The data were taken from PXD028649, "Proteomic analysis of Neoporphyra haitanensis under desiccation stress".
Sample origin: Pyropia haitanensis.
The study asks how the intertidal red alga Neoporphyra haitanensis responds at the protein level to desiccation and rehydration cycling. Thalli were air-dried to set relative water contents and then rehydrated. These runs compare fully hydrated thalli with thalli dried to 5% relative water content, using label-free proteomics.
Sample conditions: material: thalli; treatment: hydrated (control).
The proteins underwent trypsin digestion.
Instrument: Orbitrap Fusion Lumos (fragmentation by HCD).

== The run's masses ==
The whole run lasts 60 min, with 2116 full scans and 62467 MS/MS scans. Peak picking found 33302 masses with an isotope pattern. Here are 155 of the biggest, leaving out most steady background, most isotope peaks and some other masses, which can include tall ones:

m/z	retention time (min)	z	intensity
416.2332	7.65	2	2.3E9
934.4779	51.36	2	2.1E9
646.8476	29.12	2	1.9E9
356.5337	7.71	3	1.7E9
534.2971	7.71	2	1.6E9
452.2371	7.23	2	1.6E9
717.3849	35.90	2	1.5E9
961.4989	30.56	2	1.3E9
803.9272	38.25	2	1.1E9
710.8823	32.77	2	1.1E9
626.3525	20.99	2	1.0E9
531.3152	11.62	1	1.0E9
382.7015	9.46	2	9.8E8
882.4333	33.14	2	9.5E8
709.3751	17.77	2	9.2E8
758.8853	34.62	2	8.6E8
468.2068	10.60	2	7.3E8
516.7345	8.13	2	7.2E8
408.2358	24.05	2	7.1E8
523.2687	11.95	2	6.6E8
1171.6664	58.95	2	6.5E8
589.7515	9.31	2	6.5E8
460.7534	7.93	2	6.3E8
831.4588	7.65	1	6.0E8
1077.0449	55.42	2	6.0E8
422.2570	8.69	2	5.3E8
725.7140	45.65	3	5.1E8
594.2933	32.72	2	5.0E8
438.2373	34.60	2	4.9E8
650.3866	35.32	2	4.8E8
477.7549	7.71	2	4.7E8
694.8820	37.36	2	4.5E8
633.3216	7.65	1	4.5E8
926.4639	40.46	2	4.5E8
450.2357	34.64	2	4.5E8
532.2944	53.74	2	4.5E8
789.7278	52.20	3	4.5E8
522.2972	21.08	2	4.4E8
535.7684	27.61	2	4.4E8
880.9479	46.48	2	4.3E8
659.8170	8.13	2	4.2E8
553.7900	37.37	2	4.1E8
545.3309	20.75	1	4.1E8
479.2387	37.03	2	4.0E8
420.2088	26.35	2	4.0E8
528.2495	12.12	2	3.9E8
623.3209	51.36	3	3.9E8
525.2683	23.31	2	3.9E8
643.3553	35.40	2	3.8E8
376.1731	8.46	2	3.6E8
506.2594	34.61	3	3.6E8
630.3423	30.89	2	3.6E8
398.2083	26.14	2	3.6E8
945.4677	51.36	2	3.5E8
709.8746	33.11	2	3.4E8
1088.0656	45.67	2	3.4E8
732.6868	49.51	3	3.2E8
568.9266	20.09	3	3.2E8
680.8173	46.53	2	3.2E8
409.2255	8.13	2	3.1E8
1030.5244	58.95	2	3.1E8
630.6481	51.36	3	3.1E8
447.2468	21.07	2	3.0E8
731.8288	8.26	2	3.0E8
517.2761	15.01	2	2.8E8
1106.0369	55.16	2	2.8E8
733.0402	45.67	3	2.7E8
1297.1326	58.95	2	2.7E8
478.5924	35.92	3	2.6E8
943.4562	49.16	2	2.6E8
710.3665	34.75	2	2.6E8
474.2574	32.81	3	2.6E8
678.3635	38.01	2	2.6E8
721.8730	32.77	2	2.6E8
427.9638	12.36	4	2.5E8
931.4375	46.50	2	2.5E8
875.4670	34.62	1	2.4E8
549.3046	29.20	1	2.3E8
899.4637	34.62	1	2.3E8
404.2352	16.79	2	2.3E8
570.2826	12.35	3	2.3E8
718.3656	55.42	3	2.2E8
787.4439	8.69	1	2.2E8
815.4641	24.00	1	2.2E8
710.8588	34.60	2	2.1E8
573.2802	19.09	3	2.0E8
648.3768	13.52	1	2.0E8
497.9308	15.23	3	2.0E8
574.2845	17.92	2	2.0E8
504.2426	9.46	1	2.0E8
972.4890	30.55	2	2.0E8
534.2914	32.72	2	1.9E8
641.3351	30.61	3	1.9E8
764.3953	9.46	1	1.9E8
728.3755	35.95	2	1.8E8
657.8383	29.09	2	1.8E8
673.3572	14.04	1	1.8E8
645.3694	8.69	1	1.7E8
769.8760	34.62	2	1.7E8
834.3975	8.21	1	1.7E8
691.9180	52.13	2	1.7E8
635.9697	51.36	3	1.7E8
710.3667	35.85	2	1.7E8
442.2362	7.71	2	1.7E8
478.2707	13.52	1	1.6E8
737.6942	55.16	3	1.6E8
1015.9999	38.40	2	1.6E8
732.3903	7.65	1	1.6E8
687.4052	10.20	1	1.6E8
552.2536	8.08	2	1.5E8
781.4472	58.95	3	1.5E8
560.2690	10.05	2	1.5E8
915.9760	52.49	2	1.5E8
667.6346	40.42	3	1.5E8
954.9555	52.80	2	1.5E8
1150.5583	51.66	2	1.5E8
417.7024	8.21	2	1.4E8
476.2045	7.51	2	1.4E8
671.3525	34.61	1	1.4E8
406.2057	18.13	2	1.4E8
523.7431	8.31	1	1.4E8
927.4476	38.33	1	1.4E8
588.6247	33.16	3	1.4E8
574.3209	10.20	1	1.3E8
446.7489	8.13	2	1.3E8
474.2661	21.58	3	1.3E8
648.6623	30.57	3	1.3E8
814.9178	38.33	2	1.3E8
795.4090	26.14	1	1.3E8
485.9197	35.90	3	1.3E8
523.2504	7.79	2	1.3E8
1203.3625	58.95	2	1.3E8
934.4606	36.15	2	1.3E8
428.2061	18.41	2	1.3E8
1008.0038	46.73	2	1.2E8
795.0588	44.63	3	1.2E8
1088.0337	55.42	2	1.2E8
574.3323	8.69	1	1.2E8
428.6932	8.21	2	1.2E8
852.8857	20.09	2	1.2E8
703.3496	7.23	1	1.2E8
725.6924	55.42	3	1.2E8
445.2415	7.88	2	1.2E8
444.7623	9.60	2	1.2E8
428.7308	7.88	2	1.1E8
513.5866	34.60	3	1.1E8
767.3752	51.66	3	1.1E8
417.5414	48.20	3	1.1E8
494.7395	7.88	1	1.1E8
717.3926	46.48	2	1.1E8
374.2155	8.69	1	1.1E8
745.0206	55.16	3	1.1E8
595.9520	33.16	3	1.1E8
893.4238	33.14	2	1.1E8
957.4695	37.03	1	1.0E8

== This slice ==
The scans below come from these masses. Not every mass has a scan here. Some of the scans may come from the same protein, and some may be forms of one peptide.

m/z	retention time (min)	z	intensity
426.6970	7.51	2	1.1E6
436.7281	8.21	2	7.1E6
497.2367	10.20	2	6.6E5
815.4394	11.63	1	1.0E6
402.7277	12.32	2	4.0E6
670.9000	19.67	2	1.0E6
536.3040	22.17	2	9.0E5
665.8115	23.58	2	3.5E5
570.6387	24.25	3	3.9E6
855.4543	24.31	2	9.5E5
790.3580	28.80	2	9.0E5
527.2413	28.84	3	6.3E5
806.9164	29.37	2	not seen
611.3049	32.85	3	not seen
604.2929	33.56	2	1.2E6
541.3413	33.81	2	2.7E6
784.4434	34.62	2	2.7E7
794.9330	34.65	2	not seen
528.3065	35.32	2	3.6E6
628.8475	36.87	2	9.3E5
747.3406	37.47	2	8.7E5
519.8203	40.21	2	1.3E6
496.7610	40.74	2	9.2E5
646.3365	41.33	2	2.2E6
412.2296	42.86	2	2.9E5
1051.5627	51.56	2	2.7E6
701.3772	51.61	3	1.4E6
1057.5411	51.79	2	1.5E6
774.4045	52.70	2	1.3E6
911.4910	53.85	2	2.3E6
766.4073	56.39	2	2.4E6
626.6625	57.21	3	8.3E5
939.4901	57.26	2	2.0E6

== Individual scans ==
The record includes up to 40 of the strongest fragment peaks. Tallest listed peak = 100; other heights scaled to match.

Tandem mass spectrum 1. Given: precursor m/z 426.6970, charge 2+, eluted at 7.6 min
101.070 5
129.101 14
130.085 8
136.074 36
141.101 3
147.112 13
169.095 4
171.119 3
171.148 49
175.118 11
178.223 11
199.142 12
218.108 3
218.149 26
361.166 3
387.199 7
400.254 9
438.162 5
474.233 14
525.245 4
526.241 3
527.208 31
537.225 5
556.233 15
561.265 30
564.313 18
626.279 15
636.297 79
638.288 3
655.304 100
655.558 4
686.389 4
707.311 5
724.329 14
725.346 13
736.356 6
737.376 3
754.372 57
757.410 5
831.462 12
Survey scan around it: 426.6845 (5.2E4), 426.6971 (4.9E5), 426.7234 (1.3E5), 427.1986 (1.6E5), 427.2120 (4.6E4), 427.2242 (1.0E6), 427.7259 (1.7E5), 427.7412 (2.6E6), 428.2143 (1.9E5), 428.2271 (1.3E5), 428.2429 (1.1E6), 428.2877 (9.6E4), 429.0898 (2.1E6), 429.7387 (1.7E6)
What each peak is: y_1 (175.118) | y_3 (387.199) | y_4 (474.233) | y_5 (561.265) | y_6 (724.329) | a_2 (101.070) | immonium Y (136.074)
Sequence: GAYSSPDR, probability 98%
From: Uncharacterized protein (I4F81_005478, A0ACC3BZK3, Pyropia yezoensis)

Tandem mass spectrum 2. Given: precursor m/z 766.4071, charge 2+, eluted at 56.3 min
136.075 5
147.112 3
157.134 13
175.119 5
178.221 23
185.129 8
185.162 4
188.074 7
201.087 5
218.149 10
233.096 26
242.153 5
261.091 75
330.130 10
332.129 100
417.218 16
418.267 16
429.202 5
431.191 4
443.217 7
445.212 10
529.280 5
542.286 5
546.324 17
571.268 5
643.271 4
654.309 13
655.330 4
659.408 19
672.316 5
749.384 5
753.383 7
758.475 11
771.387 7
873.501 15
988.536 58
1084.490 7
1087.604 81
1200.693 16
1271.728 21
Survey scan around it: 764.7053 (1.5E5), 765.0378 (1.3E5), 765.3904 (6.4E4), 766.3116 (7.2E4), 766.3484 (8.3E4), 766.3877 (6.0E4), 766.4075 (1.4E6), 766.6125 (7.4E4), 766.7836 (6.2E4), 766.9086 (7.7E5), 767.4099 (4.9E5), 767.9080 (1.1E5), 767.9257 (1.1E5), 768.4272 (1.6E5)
What each peak is: y_1 (147.112) | y_2 (218.149) | y_4 (418.267) | y_5 (546.324) | y_6 (659.408) | y_7 (758.475) | y_8 (873.501) | y_9 (988.536) | y_10 (1087.604) | y_11 (1200.693) | y_12 (1271.728) | b_2 (261.091) | b_3 (332.129) | b_4 (445.212) | a_2 (233.096) | a_4 (417.218) | internal AI-CO (157.134) | internal AI (185.129) | internal EA (201.087) | internal VDD (330.130) | internal VDDV (429.202) | internal IVDD (443.217)
Sequence: MEAIVDDVLQTVAK, probability 99%
From: Uncharacterized protein (I4F81_005478, A0ACC3BZK3, Pyropia yezoensis)

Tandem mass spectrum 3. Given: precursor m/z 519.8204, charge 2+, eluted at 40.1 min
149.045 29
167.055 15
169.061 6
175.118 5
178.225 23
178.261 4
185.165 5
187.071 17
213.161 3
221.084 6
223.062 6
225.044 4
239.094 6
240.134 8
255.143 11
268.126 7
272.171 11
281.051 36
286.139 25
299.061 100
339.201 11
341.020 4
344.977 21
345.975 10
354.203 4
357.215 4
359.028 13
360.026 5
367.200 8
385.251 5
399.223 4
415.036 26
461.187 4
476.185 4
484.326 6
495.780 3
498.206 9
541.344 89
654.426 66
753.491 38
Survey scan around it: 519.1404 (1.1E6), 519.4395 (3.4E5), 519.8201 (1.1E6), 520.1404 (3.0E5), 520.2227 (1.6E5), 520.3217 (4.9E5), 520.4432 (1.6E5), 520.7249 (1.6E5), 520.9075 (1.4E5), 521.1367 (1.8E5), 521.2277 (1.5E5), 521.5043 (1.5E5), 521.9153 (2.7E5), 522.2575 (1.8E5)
What each peak is: y_1 (175.118) | y_2 (272.171) | y_3 (385.251) | y_4 (484.326) | y_5 (541.344) | y_6 (654.426) | y_7 (753.491) | b_2 (187.071) | b_3 (286.139) | y_2-NH3 (255.143) | b_2-H2O (169.061) | b_3-H2O (268.126) | b_4-H2O (367.200) | internal VL-CO (185.165) | internal VL (213.161)
Sequence: EGVVLGVIPR, probability 99%
From: Uncharacterized protein (I4F81_001577, A0ACC3BN13, Pyropia yezoensis)

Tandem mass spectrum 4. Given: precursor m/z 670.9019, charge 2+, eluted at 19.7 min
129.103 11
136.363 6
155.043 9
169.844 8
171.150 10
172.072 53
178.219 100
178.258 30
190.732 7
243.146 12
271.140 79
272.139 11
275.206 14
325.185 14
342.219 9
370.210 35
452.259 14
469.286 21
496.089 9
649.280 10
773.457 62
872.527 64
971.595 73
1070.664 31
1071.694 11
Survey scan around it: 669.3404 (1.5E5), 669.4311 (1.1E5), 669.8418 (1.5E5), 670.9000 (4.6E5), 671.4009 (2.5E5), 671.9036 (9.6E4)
What each peak is: -
Sequence: no confident match

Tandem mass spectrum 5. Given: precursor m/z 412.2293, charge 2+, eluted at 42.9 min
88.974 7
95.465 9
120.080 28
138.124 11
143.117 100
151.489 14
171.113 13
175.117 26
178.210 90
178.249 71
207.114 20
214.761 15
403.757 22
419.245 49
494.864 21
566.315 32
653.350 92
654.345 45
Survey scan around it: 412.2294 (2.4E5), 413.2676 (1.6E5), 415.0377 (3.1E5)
What each peak is: y_1 (175.117) | y_3 (419.245) | y_4 (566.315) | y_5 (653.350) | b_2 (171.113) | a_2 (143.117) | immonium F (120.080)
Sequence: GLSFMLR, probability 80%
From: Uncharacterized protein (I4F81_005478, A0ACC3BZK3, Pyropia yezoensis), if the peptide is right

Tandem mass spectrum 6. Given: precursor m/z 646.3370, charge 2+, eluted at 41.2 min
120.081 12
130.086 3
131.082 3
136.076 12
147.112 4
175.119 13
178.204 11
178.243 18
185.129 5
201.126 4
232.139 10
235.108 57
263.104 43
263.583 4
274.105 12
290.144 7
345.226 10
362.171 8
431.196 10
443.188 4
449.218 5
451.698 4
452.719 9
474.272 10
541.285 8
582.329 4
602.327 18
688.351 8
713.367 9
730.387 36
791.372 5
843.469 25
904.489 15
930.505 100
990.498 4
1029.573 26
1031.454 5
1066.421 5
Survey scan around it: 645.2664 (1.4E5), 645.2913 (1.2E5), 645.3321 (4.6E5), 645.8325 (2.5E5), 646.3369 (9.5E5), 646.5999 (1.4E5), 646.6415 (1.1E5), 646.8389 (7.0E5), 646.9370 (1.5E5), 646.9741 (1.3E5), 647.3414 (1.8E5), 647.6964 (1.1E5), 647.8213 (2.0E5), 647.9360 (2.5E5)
What each peak is: y_1 (175.119) | y_2 (232.139) | y_3 (345.226) | y_4 (474.272) | y_5 (602.327) | y_6 (730.387) | y_7 (843.469) | y_8 (930.505) | y_9 (1029.573) | b_2 (263.104) | b_3 (362.171) | y_6-NH3 (713.367) | b_4-H2O (431.196) | a_2 (235.108) | internal SL (201.126) | immonium F (120.081)
Sequence: DFVSLQQEIGR, probability 99%
From: Uncharacterized protein (I4F81_005478, A0ACC3BZK3, Pyropia yezoensis)

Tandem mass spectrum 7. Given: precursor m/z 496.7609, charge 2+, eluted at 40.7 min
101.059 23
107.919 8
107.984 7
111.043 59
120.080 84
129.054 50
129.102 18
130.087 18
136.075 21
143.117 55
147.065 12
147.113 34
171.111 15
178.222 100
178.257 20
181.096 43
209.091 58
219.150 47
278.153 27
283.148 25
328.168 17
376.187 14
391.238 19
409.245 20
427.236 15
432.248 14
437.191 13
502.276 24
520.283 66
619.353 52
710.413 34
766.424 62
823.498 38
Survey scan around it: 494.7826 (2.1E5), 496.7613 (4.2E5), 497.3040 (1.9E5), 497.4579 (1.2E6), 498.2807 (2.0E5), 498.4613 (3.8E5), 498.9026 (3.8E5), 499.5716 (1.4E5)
What each peak is: y_1 (147.113) | y_2 (278.153) | y_3 (391.238) | y_4 (520.283) | y_5 (619.353) | y_6 (766.424) | y_1-H2O (129.102) | y_1-NH3 (130.087) | y_4-H2O (502.276) | b_2-H2O (209.091) | internal FVE (376.187) | immonium F (120.080)
Sequence: EPFVELMK, probability 99%
From: Uncharacterized protein (I4F81_005478, A0ACC3BZK3, Pyropia yezoensis)

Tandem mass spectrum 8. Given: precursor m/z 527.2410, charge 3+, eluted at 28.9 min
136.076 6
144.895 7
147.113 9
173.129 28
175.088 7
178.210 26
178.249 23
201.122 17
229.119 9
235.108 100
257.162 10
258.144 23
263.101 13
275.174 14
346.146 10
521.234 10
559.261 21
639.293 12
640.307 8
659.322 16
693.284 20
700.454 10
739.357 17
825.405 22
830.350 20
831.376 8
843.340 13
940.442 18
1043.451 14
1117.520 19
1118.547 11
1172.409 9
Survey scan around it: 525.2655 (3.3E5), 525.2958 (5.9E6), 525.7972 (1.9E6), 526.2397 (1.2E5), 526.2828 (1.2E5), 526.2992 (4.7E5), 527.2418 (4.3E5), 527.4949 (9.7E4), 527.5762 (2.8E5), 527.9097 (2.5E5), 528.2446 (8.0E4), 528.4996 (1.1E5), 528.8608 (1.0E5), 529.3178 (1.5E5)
What each peak is: y_1 (147.113) | y_2 (275.174) | y_4 (521.234) | y_6 (693.284) | y_7 (830.350) | y_10++ (559.261) | y_12++ (659.322) | b_2 (263.101) | y_2-H2O (257.162) | y_2-NH3 (258.144) | b_3-H2O (346.146) | a_2 (235.108) | internal TV-CO (173.129) | internal TV (201.122)
Sequence: DFTVSSLHGDMDQK, probability 99%
From: Uncharacterized protein (I4F81_006750, A0ACC3C2I9, Pyropia yezoensis)

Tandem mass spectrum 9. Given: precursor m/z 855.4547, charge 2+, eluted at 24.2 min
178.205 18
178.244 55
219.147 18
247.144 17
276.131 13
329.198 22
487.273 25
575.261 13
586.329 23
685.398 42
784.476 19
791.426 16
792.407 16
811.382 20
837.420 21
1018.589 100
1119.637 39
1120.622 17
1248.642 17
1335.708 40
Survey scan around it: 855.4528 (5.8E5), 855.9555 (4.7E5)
What each peak is: y_3 (329.198) | y_5 (487.273) | y_6 (586.329) | y_7 (685.398) | y_8 (784.476) | y_10 (1018.589) | y_11 (1119.637) | y_13 (1335.708) | b_2 (247.144) | a_2 (219.147)
Sequence: VFQSETPHVVVGTPGR, probability 99%
From: Uncharacterized protein (I4F81_006750, A0ACC3C2I9, Pyropia yezoensis)

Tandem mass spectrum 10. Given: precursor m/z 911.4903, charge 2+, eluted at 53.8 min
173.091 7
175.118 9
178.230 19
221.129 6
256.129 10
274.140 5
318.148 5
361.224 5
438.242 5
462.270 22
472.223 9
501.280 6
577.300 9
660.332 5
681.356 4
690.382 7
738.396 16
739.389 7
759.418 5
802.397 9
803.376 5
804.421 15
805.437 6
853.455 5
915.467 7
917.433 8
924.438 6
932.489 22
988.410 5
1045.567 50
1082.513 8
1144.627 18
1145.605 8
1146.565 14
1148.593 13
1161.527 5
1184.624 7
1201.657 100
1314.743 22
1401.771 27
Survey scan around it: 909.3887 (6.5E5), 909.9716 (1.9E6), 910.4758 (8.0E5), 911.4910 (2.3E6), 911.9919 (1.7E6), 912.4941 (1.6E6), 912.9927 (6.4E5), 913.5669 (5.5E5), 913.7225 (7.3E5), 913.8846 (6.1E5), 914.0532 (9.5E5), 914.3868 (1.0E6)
What each peak is: y_1 (175.118) | y_3 (361.224) | y_4 (462.270) | y_5 (577.300) | y_6 (690.382) | y_7 (804.421) | y_8 (932.489) | y_9 (1045.567) | y_10 (1144.627) | y_11 (1201.657) | y_12 (1314.743) | y_13 (1401.771) | b_2 (173.091) | b_3 (274.140) | y_8-NH3 (915.467) | y_11-NH3 (1184.624) | b_3-H2O (256.129) | b_7-H2O (660.332) | b_8-H2O (759.418)
Sequence: TATFSIGVLQNIDTSVR, probability 99%
From: Uncharacterized protein (I4F81_006750, A0ACC3C2I9, Pyropia yezoensis)

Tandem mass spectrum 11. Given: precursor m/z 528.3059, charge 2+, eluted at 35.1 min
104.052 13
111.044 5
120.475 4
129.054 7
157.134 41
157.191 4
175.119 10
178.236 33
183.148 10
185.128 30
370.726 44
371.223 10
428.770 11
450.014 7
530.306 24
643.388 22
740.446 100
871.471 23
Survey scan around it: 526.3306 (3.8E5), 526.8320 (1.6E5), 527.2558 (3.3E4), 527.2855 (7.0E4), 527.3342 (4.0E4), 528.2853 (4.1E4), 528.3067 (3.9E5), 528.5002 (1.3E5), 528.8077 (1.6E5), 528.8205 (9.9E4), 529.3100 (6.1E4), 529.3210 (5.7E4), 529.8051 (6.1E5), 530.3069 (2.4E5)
What each peak is: y_1 (175.119) | y_4 (530.306) | y_5 (643.388) | y_6 (740.446) | y_6++ (370.726) | y_7 (871.471) | b_2 (185.128) | a_2 (157.134) | immonium M (104.052)
Sequence: AIMPLIQNR, probability 99%
From: Uncharacterized protein (I4F81_006750, A0ACC3C2I9, Pyropia yezoensis)

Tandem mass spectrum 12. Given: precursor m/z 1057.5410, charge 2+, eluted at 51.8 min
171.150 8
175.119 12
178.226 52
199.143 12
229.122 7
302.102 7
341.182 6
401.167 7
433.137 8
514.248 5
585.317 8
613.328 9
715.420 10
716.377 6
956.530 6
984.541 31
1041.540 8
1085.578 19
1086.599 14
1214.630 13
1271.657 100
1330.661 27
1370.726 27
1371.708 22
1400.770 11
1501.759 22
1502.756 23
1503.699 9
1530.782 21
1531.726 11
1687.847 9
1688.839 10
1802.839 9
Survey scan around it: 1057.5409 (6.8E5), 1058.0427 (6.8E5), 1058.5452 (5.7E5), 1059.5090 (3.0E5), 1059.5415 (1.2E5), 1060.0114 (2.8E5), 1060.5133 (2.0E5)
What each peak is: -
Sequence: unidentified

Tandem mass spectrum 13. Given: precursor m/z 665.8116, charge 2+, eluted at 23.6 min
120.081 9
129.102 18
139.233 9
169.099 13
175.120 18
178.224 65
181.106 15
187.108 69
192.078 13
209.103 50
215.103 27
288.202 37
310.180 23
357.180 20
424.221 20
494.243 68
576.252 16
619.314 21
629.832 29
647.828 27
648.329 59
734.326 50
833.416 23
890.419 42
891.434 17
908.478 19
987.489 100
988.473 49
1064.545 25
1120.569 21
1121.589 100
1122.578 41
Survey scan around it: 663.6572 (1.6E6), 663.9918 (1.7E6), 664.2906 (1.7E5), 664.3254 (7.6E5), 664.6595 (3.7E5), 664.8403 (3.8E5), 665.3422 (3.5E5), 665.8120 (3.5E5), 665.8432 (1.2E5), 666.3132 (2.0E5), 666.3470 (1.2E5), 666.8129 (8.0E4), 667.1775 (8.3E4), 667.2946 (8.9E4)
What each peak is: y_1 (175.120) | y_2 (288.202) | y_5 (619.314) | y_6 (734.326) | y_7 (833.416) | y_8 (890.419) | y_9 (987.489) | y_9++ (494.243) | b_2 (215.103) | a_2 (187.108)
Sequence: DVEPGVDTDDLR, probability 99%
From: Uncharacterized protein (I4F81_009488, A0ACC3CB32, Pyropia yezoensis)

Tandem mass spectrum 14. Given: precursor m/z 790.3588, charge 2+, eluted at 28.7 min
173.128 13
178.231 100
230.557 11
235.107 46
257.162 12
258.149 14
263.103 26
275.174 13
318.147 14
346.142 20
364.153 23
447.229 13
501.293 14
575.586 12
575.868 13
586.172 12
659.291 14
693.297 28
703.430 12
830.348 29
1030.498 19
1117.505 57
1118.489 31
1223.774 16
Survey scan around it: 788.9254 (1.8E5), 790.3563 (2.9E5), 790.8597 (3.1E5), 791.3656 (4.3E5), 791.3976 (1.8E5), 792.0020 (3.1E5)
Same neutral mass as scan 8, at another charge and at about the same time. Recurring here: that scan's b_2, y_2, y_6 and y_7.
What each peak is: y_2 (275.174) | y_6 (693.297) | y_7 (830.348) | y_10 (1117.505) | b_2 (263.103) | b_3 (364.153) | y_2-H2O (257.162) | y_2-NH3 (258.149) | b_3-H2O (346.142) | a_2 (235.107)
Sequence: DFTVSSLHGDMDQK, probability 90%
From: Uncharacterized protein (I4F81_006750, A0ACC3C2I9, Pyropia yezoensis)

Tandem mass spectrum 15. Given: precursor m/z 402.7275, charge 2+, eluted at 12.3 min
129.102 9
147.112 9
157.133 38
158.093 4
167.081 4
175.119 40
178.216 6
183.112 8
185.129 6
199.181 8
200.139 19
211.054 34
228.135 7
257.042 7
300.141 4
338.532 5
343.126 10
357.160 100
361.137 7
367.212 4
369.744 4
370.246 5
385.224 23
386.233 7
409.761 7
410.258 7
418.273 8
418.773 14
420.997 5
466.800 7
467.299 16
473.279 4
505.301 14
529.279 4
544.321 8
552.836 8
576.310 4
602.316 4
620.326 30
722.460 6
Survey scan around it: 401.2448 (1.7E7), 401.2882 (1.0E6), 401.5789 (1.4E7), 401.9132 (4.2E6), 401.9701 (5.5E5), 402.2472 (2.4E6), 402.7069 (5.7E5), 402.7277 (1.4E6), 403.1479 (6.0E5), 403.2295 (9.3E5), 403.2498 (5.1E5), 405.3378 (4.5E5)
What each peak is: y_1 (147.112) | y_5 (505.301) | y_6 (620.326) | y_7++ (367.212) | b_2 (185.129) | y_1-H2O (129.102) | y_4-H2O (386.233) | y_6-H2O (602.316) | a_2 (157.133) | internal DTGS (361.137)
Sequence: ALDTGSIK, probability 75%
From: Uncharacterized protein (I4F81_006750, A0ACC3C2I9, Pyropia yezoensis), if the peptide is right

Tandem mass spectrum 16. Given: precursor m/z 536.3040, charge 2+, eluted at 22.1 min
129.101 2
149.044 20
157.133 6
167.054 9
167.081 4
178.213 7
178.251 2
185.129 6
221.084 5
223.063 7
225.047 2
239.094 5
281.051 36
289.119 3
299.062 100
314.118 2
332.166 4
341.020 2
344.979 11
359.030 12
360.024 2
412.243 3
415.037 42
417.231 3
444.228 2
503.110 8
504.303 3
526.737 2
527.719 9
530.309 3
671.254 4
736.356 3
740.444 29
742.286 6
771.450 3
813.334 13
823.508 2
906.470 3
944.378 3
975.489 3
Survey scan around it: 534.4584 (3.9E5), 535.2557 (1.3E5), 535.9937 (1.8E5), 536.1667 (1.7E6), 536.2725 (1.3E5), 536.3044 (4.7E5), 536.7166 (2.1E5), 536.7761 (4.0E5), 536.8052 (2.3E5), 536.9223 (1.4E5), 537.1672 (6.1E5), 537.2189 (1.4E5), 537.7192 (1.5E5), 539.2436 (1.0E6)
Compared with scan 11, the neutral mass is about 16.00 Da heavier. Shared peaks include that scan's b_2, y_4 and y_6.
What each peak is: y_4 (530.309) | y_6 (740.444) | b_2 (185.129) | b_3 (332.166) | a_2 (157.133) | p-CH4SO++ (504.303)
Sequence: AIM(+15.99)PLIQNR, probability 90%
From: Uncharacterized protein (I4F81_006750, A0ACC3C2I9, Pyropia yezoensis)

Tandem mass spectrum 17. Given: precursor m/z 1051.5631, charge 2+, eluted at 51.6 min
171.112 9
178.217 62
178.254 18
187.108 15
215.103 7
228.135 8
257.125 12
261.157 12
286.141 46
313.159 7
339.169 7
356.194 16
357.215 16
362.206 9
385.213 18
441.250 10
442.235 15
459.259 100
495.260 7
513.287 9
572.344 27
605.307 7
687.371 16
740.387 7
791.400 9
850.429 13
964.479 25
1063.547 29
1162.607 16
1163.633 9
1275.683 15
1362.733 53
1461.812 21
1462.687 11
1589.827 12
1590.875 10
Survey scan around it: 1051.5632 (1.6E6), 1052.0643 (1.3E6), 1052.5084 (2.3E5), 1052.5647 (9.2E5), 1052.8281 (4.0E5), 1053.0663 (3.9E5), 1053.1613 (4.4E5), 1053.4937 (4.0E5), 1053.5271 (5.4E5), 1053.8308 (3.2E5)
What each peak is: y_2 (261.157) | y_3 (362.206) | y_4 (459.259) | y_5 (572.344) | y_6 (687.371) | y_7 (850.429) | y_8 (964.479) | y_9 (1063.547) | y_10 (1162.607) | y_11 (1275.683) | y_12 (1362.733) | y_13 (1461.812) | b_2 (171.112) | b_3 (286.141) | b_4 (385.213) | b_7 (740.387) | y_4-H2O (441.250) | y_4-NH3 (442.235) | b_5-H2O (495.260) | a_4 (357.215) | internal VS (187.108) | internal DV (215.103) | internal VQ (228.135) | internal QQ (257.125) | internal VQQ (356.194)
Sequence: GIDVQQVSLVVNYDLPTNK, probability 99%
From: Uncharacterized protein (I4F81_006750, A0ACC3C2I9, Pyropia yezoensis)

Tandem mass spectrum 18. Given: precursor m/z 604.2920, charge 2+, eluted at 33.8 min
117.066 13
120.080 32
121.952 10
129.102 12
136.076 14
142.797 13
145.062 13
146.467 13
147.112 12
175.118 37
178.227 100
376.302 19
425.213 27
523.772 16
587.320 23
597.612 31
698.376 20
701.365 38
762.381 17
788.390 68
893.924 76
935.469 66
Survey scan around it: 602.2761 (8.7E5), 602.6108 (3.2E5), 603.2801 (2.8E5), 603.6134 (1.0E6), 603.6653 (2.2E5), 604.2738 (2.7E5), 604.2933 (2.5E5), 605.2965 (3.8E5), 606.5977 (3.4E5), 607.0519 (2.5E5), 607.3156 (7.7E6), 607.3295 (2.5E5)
What each peak is: y_1 (175.118) | y_3 (425.213) | y_5 (701.365) | y_6 (788.390) | y_7 (935.469) | b_2 (145.062) | a_2 (117.066) | immonium F (120.080) | immonium Y (136.076)
Sequence: SGQFSYLSYR, probability 95%
From: Uncharacterized protein (I4F81_005478, A0ACC3BZK3, Pyropia yezoensis)

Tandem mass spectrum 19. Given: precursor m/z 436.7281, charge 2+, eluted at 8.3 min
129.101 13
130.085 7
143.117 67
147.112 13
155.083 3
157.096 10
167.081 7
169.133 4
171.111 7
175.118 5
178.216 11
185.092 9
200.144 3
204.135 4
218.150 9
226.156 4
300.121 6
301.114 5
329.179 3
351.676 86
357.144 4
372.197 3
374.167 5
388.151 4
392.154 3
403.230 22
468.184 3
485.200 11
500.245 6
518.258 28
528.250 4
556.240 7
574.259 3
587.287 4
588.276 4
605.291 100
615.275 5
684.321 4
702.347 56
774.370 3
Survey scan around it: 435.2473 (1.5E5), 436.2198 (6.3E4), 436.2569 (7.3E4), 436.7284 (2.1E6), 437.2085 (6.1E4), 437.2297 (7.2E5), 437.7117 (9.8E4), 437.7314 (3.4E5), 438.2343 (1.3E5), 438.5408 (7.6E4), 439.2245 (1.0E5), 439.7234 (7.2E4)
What each peak is: y_1 (147.112) | y_2 (218.150) | y_4 (403.230) | y_5 (518.258) | y_6 (605.291) | y_7 (702.347) | y_7++ (351.676) | b_2 (171.111) | y_1-H2O (129.101) | y_1-NH3 (130.085) | y_3-NH3 (329.179) | y_5-H2O (500.245) | y_6-H2O (587.287) | y_7-H2O (684.321) | a_2 (143.117) | internal PS-CO (157.096) | internal PS-H2O (167.081) | internal PS (185.092) | internal PSD (300.121) | internal DGQ (301.114) | internal PSDG (357.144) | internal PSDGQ (485.200) | internal PSDGQA (556.240)
Sequence: GLPSDGQAK, probability 95%
From: Uncharacterized protein (I4F81_005478, A0ACC3BZK3, Pyropia yezoensis)

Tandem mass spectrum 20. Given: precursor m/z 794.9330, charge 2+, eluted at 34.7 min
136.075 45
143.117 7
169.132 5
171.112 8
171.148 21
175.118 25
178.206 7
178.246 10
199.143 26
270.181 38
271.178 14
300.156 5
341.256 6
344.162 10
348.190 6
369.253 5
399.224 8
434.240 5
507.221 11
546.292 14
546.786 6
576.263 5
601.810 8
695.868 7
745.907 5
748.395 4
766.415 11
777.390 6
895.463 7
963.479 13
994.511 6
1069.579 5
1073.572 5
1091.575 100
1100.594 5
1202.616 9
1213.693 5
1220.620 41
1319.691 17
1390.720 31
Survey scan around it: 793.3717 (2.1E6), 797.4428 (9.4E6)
What each peak is: y_1 (175.118) | y_12 (1069.579) | y_14 (1319.691) | y_15 (1390.720) | y_15++ (695.868) | b_2 (199.143) | b_3 (270.181) | a_2 (171.148)
Sequence: VVADLGAATGGGVRAPR, carrying a sodium ion in place of a proton (+21.982 Da) at an undetermined site, probability 30%
From: Uncharacterized protein (I4F81_000217, A0ACC3BJD3, Pyropia yezoensis), if the peptide is right

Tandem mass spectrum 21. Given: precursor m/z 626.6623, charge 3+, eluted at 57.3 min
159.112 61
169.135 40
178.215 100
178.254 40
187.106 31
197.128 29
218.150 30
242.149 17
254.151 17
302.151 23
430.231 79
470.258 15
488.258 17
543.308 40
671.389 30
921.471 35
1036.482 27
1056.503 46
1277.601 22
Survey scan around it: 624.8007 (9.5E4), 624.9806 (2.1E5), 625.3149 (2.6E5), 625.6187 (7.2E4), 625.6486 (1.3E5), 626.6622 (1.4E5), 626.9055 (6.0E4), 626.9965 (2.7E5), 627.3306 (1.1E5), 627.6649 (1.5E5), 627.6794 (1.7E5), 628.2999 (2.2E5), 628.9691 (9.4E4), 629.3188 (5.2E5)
What each peak is: y_2 (218.150) | y_4 (430.231) | y_5 (543.308) | y_8 (921.471) | y_9 (1036.482) | b_2 (187.106) | b_5 (488.258) | a_2 (159.112) | internal QL (242.149) | internal IGM (302.151)
Sequence: SVIGMIGALDSYQLPDAK, probability 90%
From: Uncharacterized protein (I4F81_005478, A0ACC3BZK3, Pyropia yezoensis)

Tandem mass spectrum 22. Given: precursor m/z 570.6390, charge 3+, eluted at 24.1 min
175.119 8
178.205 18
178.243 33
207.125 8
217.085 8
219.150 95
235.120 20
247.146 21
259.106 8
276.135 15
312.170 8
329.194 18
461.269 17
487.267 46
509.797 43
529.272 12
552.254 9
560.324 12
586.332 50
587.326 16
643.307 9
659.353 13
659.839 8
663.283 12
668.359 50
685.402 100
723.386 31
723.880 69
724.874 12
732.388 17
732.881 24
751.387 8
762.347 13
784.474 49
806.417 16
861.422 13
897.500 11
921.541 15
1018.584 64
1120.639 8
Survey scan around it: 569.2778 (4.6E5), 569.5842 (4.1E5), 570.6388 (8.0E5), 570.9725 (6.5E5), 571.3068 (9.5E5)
The same neutral mass as scan 9, at another charge and at about the same time. Recurring here: scan 9's b_2, y_3, y_5, y_6, y_7, y_8 and y_10.
What each peak is: y_1 (175.119) | y_3 (329.194) | y_5 (487.267) | y_6 (586.332) | y_7 (685.402) | y_8 (784.474) | y_9 (921.541) | y_9++ (461.269) | y_10 (1018.584) | y_10++ (509.797) | y_11++ (560.324) | y_13++ (668.359) | y_14++ (732.388) | b_2 (247.146) | y_3-NH3 (312.170) | y_13-H2O++ (659.353) | y_13-NH3++ (659.839) | y_14-H2O++ (723.386) | y_14-NH3++ (723.880) | a_2 (219.150) | internal PH-CO (207.125) | internal SE (217.085) | internal PH (235.120) | internal FQ (276.135)
Sequence: VFQSETPHVVVGTPGR, probability 99%
From: Uncharacterized protein (I4F81_006750, A0ACC3C2I9, Pyropia yezoensis)

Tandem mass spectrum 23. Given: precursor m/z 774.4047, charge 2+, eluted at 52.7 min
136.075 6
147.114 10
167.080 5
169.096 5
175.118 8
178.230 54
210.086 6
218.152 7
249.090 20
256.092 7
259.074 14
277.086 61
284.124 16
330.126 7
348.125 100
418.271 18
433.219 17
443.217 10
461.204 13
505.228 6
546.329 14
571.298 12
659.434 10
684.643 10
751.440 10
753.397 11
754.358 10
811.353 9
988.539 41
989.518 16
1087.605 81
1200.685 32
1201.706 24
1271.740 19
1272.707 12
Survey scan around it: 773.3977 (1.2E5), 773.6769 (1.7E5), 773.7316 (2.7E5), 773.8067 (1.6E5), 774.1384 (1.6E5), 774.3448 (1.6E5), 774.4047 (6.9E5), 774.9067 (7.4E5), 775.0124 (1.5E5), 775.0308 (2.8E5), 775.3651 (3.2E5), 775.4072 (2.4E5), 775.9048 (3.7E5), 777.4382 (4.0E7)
Against scan 2, the neutral mass is about 16.00 Da heavier. Shared peaks include scan 2's y_1, y_2, y_4, y_5, y_9, y_10, y_11 and y_12. Shifted by that mass: scan 2's b_2 to 277.086, b_3 to 348.125, b_4 to 461.204.
What each peak is: y_1 (147.114) | y_2 (218.152) | y_4 (418.271) | y_5 (546.329) | y_9 (988.539) | y_10 (1087.605) | y_11 (1200.685) | y_12 (1271.740) | b_2 (277.086) | b_3 (348.125) | b_4 (461.204) | b_2-H2O (259.074) | b_3-CH4SO (284.124) | a_2 (249.090) | internal IVDD (443.217)
Sequence: M(+15.99)EAIVDDVLQTVAK, probability 99%
From: Uncharacterized protein (I4F81_005478, A0ACC3BZK3, Pyropia yezoensis)

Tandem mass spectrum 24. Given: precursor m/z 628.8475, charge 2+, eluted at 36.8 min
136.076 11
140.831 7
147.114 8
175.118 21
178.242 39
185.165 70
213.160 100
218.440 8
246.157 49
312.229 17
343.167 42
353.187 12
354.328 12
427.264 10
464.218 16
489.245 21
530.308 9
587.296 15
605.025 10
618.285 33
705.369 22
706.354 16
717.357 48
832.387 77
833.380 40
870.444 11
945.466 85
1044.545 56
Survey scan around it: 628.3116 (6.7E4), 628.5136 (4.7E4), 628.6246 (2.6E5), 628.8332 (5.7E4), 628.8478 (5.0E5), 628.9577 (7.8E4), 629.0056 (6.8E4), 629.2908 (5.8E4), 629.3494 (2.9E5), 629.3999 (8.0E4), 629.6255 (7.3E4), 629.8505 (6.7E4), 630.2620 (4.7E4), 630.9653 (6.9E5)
What each peak is: y_1 (175.118) | y_2 (246.157) | y_5 (489.245) | y_6 (618.285) | y_7 (717.357) | y_8 (832.387) | y_9 (945.466) | y_10 (1044.545) | b_2 (213.160) | b_3 (312.229) | y_3-H2O (343.167) | a_2 (185.165)
Sequence: VLVLDVEGADAR, probability 99%
From: Uncharacterized protein (I4F81_009488, A0ACC3CB32, Pyropia yezoensis)

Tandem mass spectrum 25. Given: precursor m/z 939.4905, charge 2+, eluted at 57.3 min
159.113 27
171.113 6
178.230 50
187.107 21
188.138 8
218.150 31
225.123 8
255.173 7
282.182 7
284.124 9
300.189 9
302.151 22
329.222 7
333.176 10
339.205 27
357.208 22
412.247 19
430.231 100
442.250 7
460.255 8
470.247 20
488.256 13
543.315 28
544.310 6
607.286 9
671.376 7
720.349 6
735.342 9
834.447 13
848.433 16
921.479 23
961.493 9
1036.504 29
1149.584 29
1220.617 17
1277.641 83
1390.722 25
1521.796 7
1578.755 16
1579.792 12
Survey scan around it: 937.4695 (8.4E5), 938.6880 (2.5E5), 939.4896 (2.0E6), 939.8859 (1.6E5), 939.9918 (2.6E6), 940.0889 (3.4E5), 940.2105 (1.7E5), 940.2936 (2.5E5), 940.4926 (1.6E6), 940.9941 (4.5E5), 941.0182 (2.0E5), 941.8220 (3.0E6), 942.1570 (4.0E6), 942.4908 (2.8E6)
The same neutral mass as scan 21, at another charge and at about the same time. Recurring here: that scan's b_2, b_5, y_2, y_4, y_5, y_8 and y_9.
What each peak is: y_2 (218.150) | y_3 (333.176) | y_4 (430.231) | y_5 (543.315) | y_6 (671.376) | y_7 (834.447) | y_8 (921.479) | y_9 (1036.504) | y_10 (1149.584) | y_11 (1220.617) | y_12 (1277.641) | y_13 (1390.722) | y_15 (1578.755) | b_2 (187.107) | b_3 (300.189) | b_4 (357.208) | b_5 (488.256) | b_3-H2O (282.182) | b_4-H2O (339.205) | b_5-H2O (470.247) | a_2 (159.113) | a_4 (329.222) | internal IG (171.113) | internal PDA (284.124)
Sequence: SVIGMIGALDSYQLPDAK, probability 99%
From: Uncharacterized protein (I4F81_005478, A0ACC3BZK3, Pyropia yezoensis)

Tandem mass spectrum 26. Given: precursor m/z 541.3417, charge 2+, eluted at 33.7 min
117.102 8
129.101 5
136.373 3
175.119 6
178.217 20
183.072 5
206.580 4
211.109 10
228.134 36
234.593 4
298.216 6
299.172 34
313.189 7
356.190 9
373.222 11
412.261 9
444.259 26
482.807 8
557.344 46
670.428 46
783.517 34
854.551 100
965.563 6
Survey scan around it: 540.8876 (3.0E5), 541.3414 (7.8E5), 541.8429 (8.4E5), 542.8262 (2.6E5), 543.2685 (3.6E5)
What each peak is: y_1 (175.119) | y_3 (373.222) | y_4 (444.259) | y_5 (557.344) | y_6 (670.428) | y_7 (783.517) | y_8 (854.551) | b_2 (228.134) | b_3 (299.172) | b_4 (412.261) | y_3-NH3 (356.190) | y_9-H2O++ (482.807) | b_2-NH3 (211.109) | internal ALI (298.216) | internal QAL (313.189)
Sequence: VQALILAPTR, probability 99%
From: Uncharacterized protein (I4F81_006750, A0ACC3C2I9, Pyropia yezoensis)

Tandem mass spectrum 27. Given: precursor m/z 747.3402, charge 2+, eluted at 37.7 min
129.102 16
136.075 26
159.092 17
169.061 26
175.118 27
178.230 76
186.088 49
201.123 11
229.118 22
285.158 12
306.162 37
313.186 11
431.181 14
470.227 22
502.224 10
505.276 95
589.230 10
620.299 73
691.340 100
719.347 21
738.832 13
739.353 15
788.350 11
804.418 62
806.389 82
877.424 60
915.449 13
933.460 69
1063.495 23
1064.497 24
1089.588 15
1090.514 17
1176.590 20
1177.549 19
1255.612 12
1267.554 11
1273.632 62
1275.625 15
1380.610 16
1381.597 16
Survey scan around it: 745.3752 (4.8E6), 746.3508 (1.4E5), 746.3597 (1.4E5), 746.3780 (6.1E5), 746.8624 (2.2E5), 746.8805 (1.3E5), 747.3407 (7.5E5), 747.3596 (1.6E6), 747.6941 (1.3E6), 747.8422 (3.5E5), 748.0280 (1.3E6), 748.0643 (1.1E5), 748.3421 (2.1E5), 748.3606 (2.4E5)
What each peak is: y_1 (175.118) | y_2 (306.162) | y_6 (719.347) | y_7 (806.389) | y_8 (877.424) | y_9 (1063.495) | y_12 (1380.610) | b_2 (229.118) | b_4 (431.181) | a_2 (201.123) | p-NH3++ (738.832) | immonium W (159.092) | y_9 iso1 (1064.497)
Sequence: IDSDWASVQADMR, probability 99%
From: Uncharacterized protein (I4F81_005478, A0ACC3BZK3, Pyropia yezoensis)

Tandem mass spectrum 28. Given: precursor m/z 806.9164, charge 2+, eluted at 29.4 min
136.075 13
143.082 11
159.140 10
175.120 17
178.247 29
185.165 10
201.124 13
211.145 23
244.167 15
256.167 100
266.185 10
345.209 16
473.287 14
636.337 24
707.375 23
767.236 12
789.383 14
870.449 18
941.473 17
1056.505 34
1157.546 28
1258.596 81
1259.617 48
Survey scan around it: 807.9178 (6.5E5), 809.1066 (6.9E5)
What each peak is: y_2 (244.167) | y_3 (345.209) | y_5 (636.337) | y_6 (707.375) | y_7 (870.449) | y_8 (941.473) | y_9 (1056.505) | y_10 (1157.546) | y_11 (1258.596) | b_2 (143.082) | b_3 (256.167) | internal VT (201.124) | immonium Y (136.075)
Sequence: AALVTTDAYAYQTPK, probability 99%
From: Uncharacterized protein (I4F81_009910, A0ACC3CC32, Pyropia yezoensis)

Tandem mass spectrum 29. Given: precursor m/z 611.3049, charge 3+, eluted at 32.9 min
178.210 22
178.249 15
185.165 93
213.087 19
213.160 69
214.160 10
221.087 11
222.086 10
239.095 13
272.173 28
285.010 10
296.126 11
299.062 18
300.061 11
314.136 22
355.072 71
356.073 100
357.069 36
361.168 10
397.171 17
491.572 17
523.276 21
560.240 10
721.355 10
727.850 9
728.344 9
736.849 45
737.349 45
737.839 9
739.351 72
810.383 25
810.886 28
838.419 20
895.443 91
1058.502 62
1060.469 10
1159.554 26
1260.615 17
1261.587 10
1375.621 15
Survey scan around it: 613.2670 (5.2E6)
What each peak is: y_2 (272.173) | y_5 (523.276) | y_7 (739.351) | y_8 (838.419) | y_9 (895.443) | y_10 (1058.502) | y_11 (1159.554) | y_12 (1260.615) | y_13 (1375.621) | y_14++ (736.849) | y_15++ (810.383) | b_2 (213.160) | y_7-H2O++ (361.168) | y_14-H2O++ (727.850) | a_2 (185.165) | internal PD (213.087) | internal PDT-H2O (296.126) | internal PDT (314.136) | y_14++ iso1 (737.349) | y_15++ iso1 (810.886)
Sequence: VLFPDTTYGVESGGHPR, probability 99%
From: Uncharacterized protein (I4F81_005478, A0ACC3BZK3, Pyropia yezoensis)

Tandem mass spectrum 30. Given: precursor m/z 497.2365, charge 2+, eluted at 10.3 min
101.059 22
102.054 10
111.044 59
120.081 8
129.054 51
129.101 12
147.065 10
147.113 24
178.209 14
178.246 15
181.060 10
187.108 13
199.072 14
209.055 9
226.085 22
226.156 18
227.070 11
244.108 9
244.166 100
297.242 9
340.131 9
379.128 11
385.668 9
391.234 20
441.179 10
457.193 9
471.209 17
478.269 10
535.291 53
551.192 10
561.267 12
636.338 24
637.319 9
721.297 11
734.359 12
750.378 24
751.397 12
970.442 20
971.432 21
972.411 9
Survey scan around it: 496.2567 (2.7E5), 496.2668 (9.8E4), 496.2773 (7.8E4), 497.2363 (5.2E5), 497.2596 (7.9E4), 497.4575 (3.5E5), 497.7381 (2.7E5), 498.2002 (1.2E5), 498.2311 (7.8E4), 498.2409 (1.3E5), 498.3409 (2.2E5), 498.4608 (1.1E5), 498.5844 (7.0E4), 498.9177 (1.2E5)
What each peak is: y_1 (147.113) | y_2 (244.166) | y_3 (391.234) | y_4 (478.269) | y_5 (535.291) | y_6 (636.338) | y_7 (750.378) | y_1-H2O (129.101) | y_2-H2O (226.156) | b_2-H2O (226.085) | b_2-NH3 (227.070) | b_3-H2O (340.131) | b_4-H2O (441.179) | a_1 (102.054) | immonium F (120.081)
Sequence: ENNTGSFPK, probability 99%
From: Uncharacterized protein (I4F81_005478, A0ACC3BZK3, Pyropia yezoensis)

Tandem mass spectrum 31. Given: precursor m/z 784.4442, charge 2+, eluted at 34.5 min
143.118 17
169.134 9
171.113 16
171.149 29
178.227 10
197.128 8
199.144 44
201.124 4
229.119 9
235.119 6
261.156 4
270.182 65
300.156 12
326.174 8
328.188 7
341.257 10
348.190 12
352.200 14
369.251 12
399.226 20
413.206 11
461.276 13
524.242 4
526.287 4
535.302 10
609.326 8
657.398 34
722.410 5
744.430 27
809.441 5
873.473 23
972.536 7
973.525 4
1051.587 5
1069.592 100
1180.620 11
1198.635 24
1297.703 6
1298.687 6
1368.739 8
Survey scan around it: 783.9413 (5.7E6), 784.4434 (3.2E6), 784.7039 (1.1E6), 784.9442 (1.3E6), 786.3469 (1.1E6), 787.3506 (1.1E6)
What each peak is: y_3 (261.156) | y_4 (348.190) | y_5 (461.276) | y_7 (657.398) | y_8 (744.430) | y_9 (873.473) | y_10 (972.536) | y_11 (1069.592) | y_11++ (535.302) | y_12 (1198.635) | y_13 (1297.703) | y_14 (1368.739) | b_2 (199.144) | b_3 (270.182) | b_4 (369.251) | y_11-H2O (1051.587) | y_12-H2O (1180.620) | a_2 (171.149) | a_4 (341.257) | internal VA-CO (143.118) | internal PV-CO (169.134) | internal VA (171.113) | internal PV (197.128) | internal LS (201.124) | internal VE (229.119) | internal AVE (300.156) | internal VEP (326.174) | internal VAVE (399.226) | internal PVES (413.206) | internal PVESPV (609.326)
Sequence: VVAVEPVESPVLSGGK selected as M+1, probability 90%
From: Uncharacterized protein (I4F81_009630, A0ACC3CA54, Pyropia yezoensis)

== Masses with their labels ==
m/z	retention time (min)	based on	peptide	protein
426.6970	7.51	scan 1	GAYSSPDR	Uncharacterized protein (A0ACC3BZK3)
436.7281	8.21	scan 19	GLPSDGQAK	Uncharacterized protein (A0ACC3BZK3)
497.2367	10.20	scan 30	ENNTGSFPK	Uncharacterized protein (A0ACC3BZK3)
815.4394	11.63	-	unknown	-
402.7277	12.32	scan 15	ALDTGSIK (uncertain)	Uncharacterized protein (A0ACC3C2I9), if the peptide is right
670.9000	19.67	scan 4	unknown	-
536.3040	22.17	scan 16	AIM(+15.99)PLIQNR	Uncharacterized protein (A0ACC3C2I9)
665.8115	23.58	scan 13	DVEPGVDTDDLR	Uncharacterized protein (A0ACC3CB32)
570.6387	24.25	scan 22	VFQSETPHVVVGTPGR	Uncharacterized protein (A0ACC3C2I9)
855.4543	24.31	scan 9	VFQSETPHVVVGTPGR	Uncharacterized protein (A0ACC3C2I9)
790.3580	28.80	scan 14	DFTVSSLHGDMDQK	Uncharacterized protein (A0ACC3C2I9)
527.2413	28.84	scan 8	DFTVSSLHGDMDQK	Uncharacterized protein (A0ACC3C2I9)
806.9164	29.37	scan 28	AALVTTDAYAYQTPK	Uncharacterized protein (A0ACC3CC32)
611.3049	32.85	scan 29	VLFPDTTYGVESGGHPR	Uncharacterized protein (A0ACC3BZK3)
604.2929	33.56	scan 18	SGQFSYLSYR	Uncharacterized protein (A0ACC3BZK3)
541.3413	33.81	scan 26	VQALILAPTR	Uncharacterized protein (A0ACC3C2I9)
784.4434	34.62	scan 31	VVAVEPVESPVLSGGK selected as M+1	Uncharacterized protein (A0ACC3CA54)
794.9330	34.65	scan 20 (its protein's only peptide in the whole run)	VVADLGAATGGGVRAPR with a sodium ion in place of a proton (+21.982 Da); the site is not settled (only a guess)	Uncharacterized protein (A0ACC3BJD3), if the peptide is right (rests on one peptide)
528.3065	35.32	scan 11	AIMPLIQNR	Uncharacterized protein (A0ACC3C2I9)
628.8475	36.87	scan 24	VLVLDVEGADAR	Uncharacterized protein (A0ACC3CB32)
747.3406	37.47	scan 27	IDSDWASVQADMR	Uncharacterized protein (A0ACC3BZK3)
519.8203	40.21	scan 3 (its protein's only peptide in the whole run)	EGVVLGVIPR	Uncharacterized protein (A0ACC3BN13) (rests on one peptide)
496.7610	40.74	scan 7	EPFVELMK	Uncharacterized protein (A0ACC3BZK3)
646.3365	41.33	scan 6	DFVSLQQEIGR	Uncharacterized protein (A0ACC3BZK3)
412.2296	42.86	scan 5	GLSFMLR (uncertain)	Uncharacterized protein (A0ACC3BZK3), if the peptide is right
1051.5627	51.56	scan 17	GIDVQQVSLVVNYDLPTNK	Uncharacterized protein (A0ACC3C2I9)
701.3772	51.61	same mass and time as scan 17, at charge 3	GIDVQQVSLVVNYDLPTNK	Uncharacterized protein (A0ACC3C2I9)
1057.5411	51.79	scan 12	unknown	-
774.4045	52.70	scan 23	M(+15.99)EAIVDDVLQTVAK	Uncharacterized protein (A0ACC3BZK3)
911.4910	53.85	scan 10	TATFSIGVLQNIDTSVR	Uncharacterized protein (A0ACC3C2I9)
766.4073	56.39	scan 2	MEAIVDDVLQTVAK	Uncharacterized protein (A0ACC3BZK3)
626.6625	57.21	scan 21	SVIGMIGALDSYQLPDAK	Uncharacterized protein (A0ACC3BZK3)
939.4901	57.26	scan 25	SVIGMIGALDSYQLPDAK	Uncharacterized protein (A0ACC3BZK3)

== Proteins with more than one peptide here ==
- Scans 1, 2, 6, 7, 18, 19, 21, 23, 25, 27, 29 and 30: 10 peptides of Uncharacterized protein (I4F81_005478, A0ACC3BZK3, Pyropia yezoensis). These scans cover residues 119-126, 203-210, 219-235, 388-410, 431-439, 631-641, 758-770, 891-900 and 931-948 of its 1024 residues. Scan 5 may belong here too.
- Scans 8, 9, 10, 11, 14, 16, 17, 22 and 26: 6 peptides of Uncharacterized protein (I4F81_006750, A0ACC3C2I9, Pyropia yezoensis). These scans cover residues 81-89, 102-118, 120-129, 165-180, 315-328 and 354-372 of its 425 residues. Scan 15 may belong here too.
- Scans 13 and 24: 2 peptides of Uncharacterized protein (I4F81_009488, A0ACC3CB32, Pyropia yezoensis). These scans cover residues 84-95 and 166-177 of its 550 residues.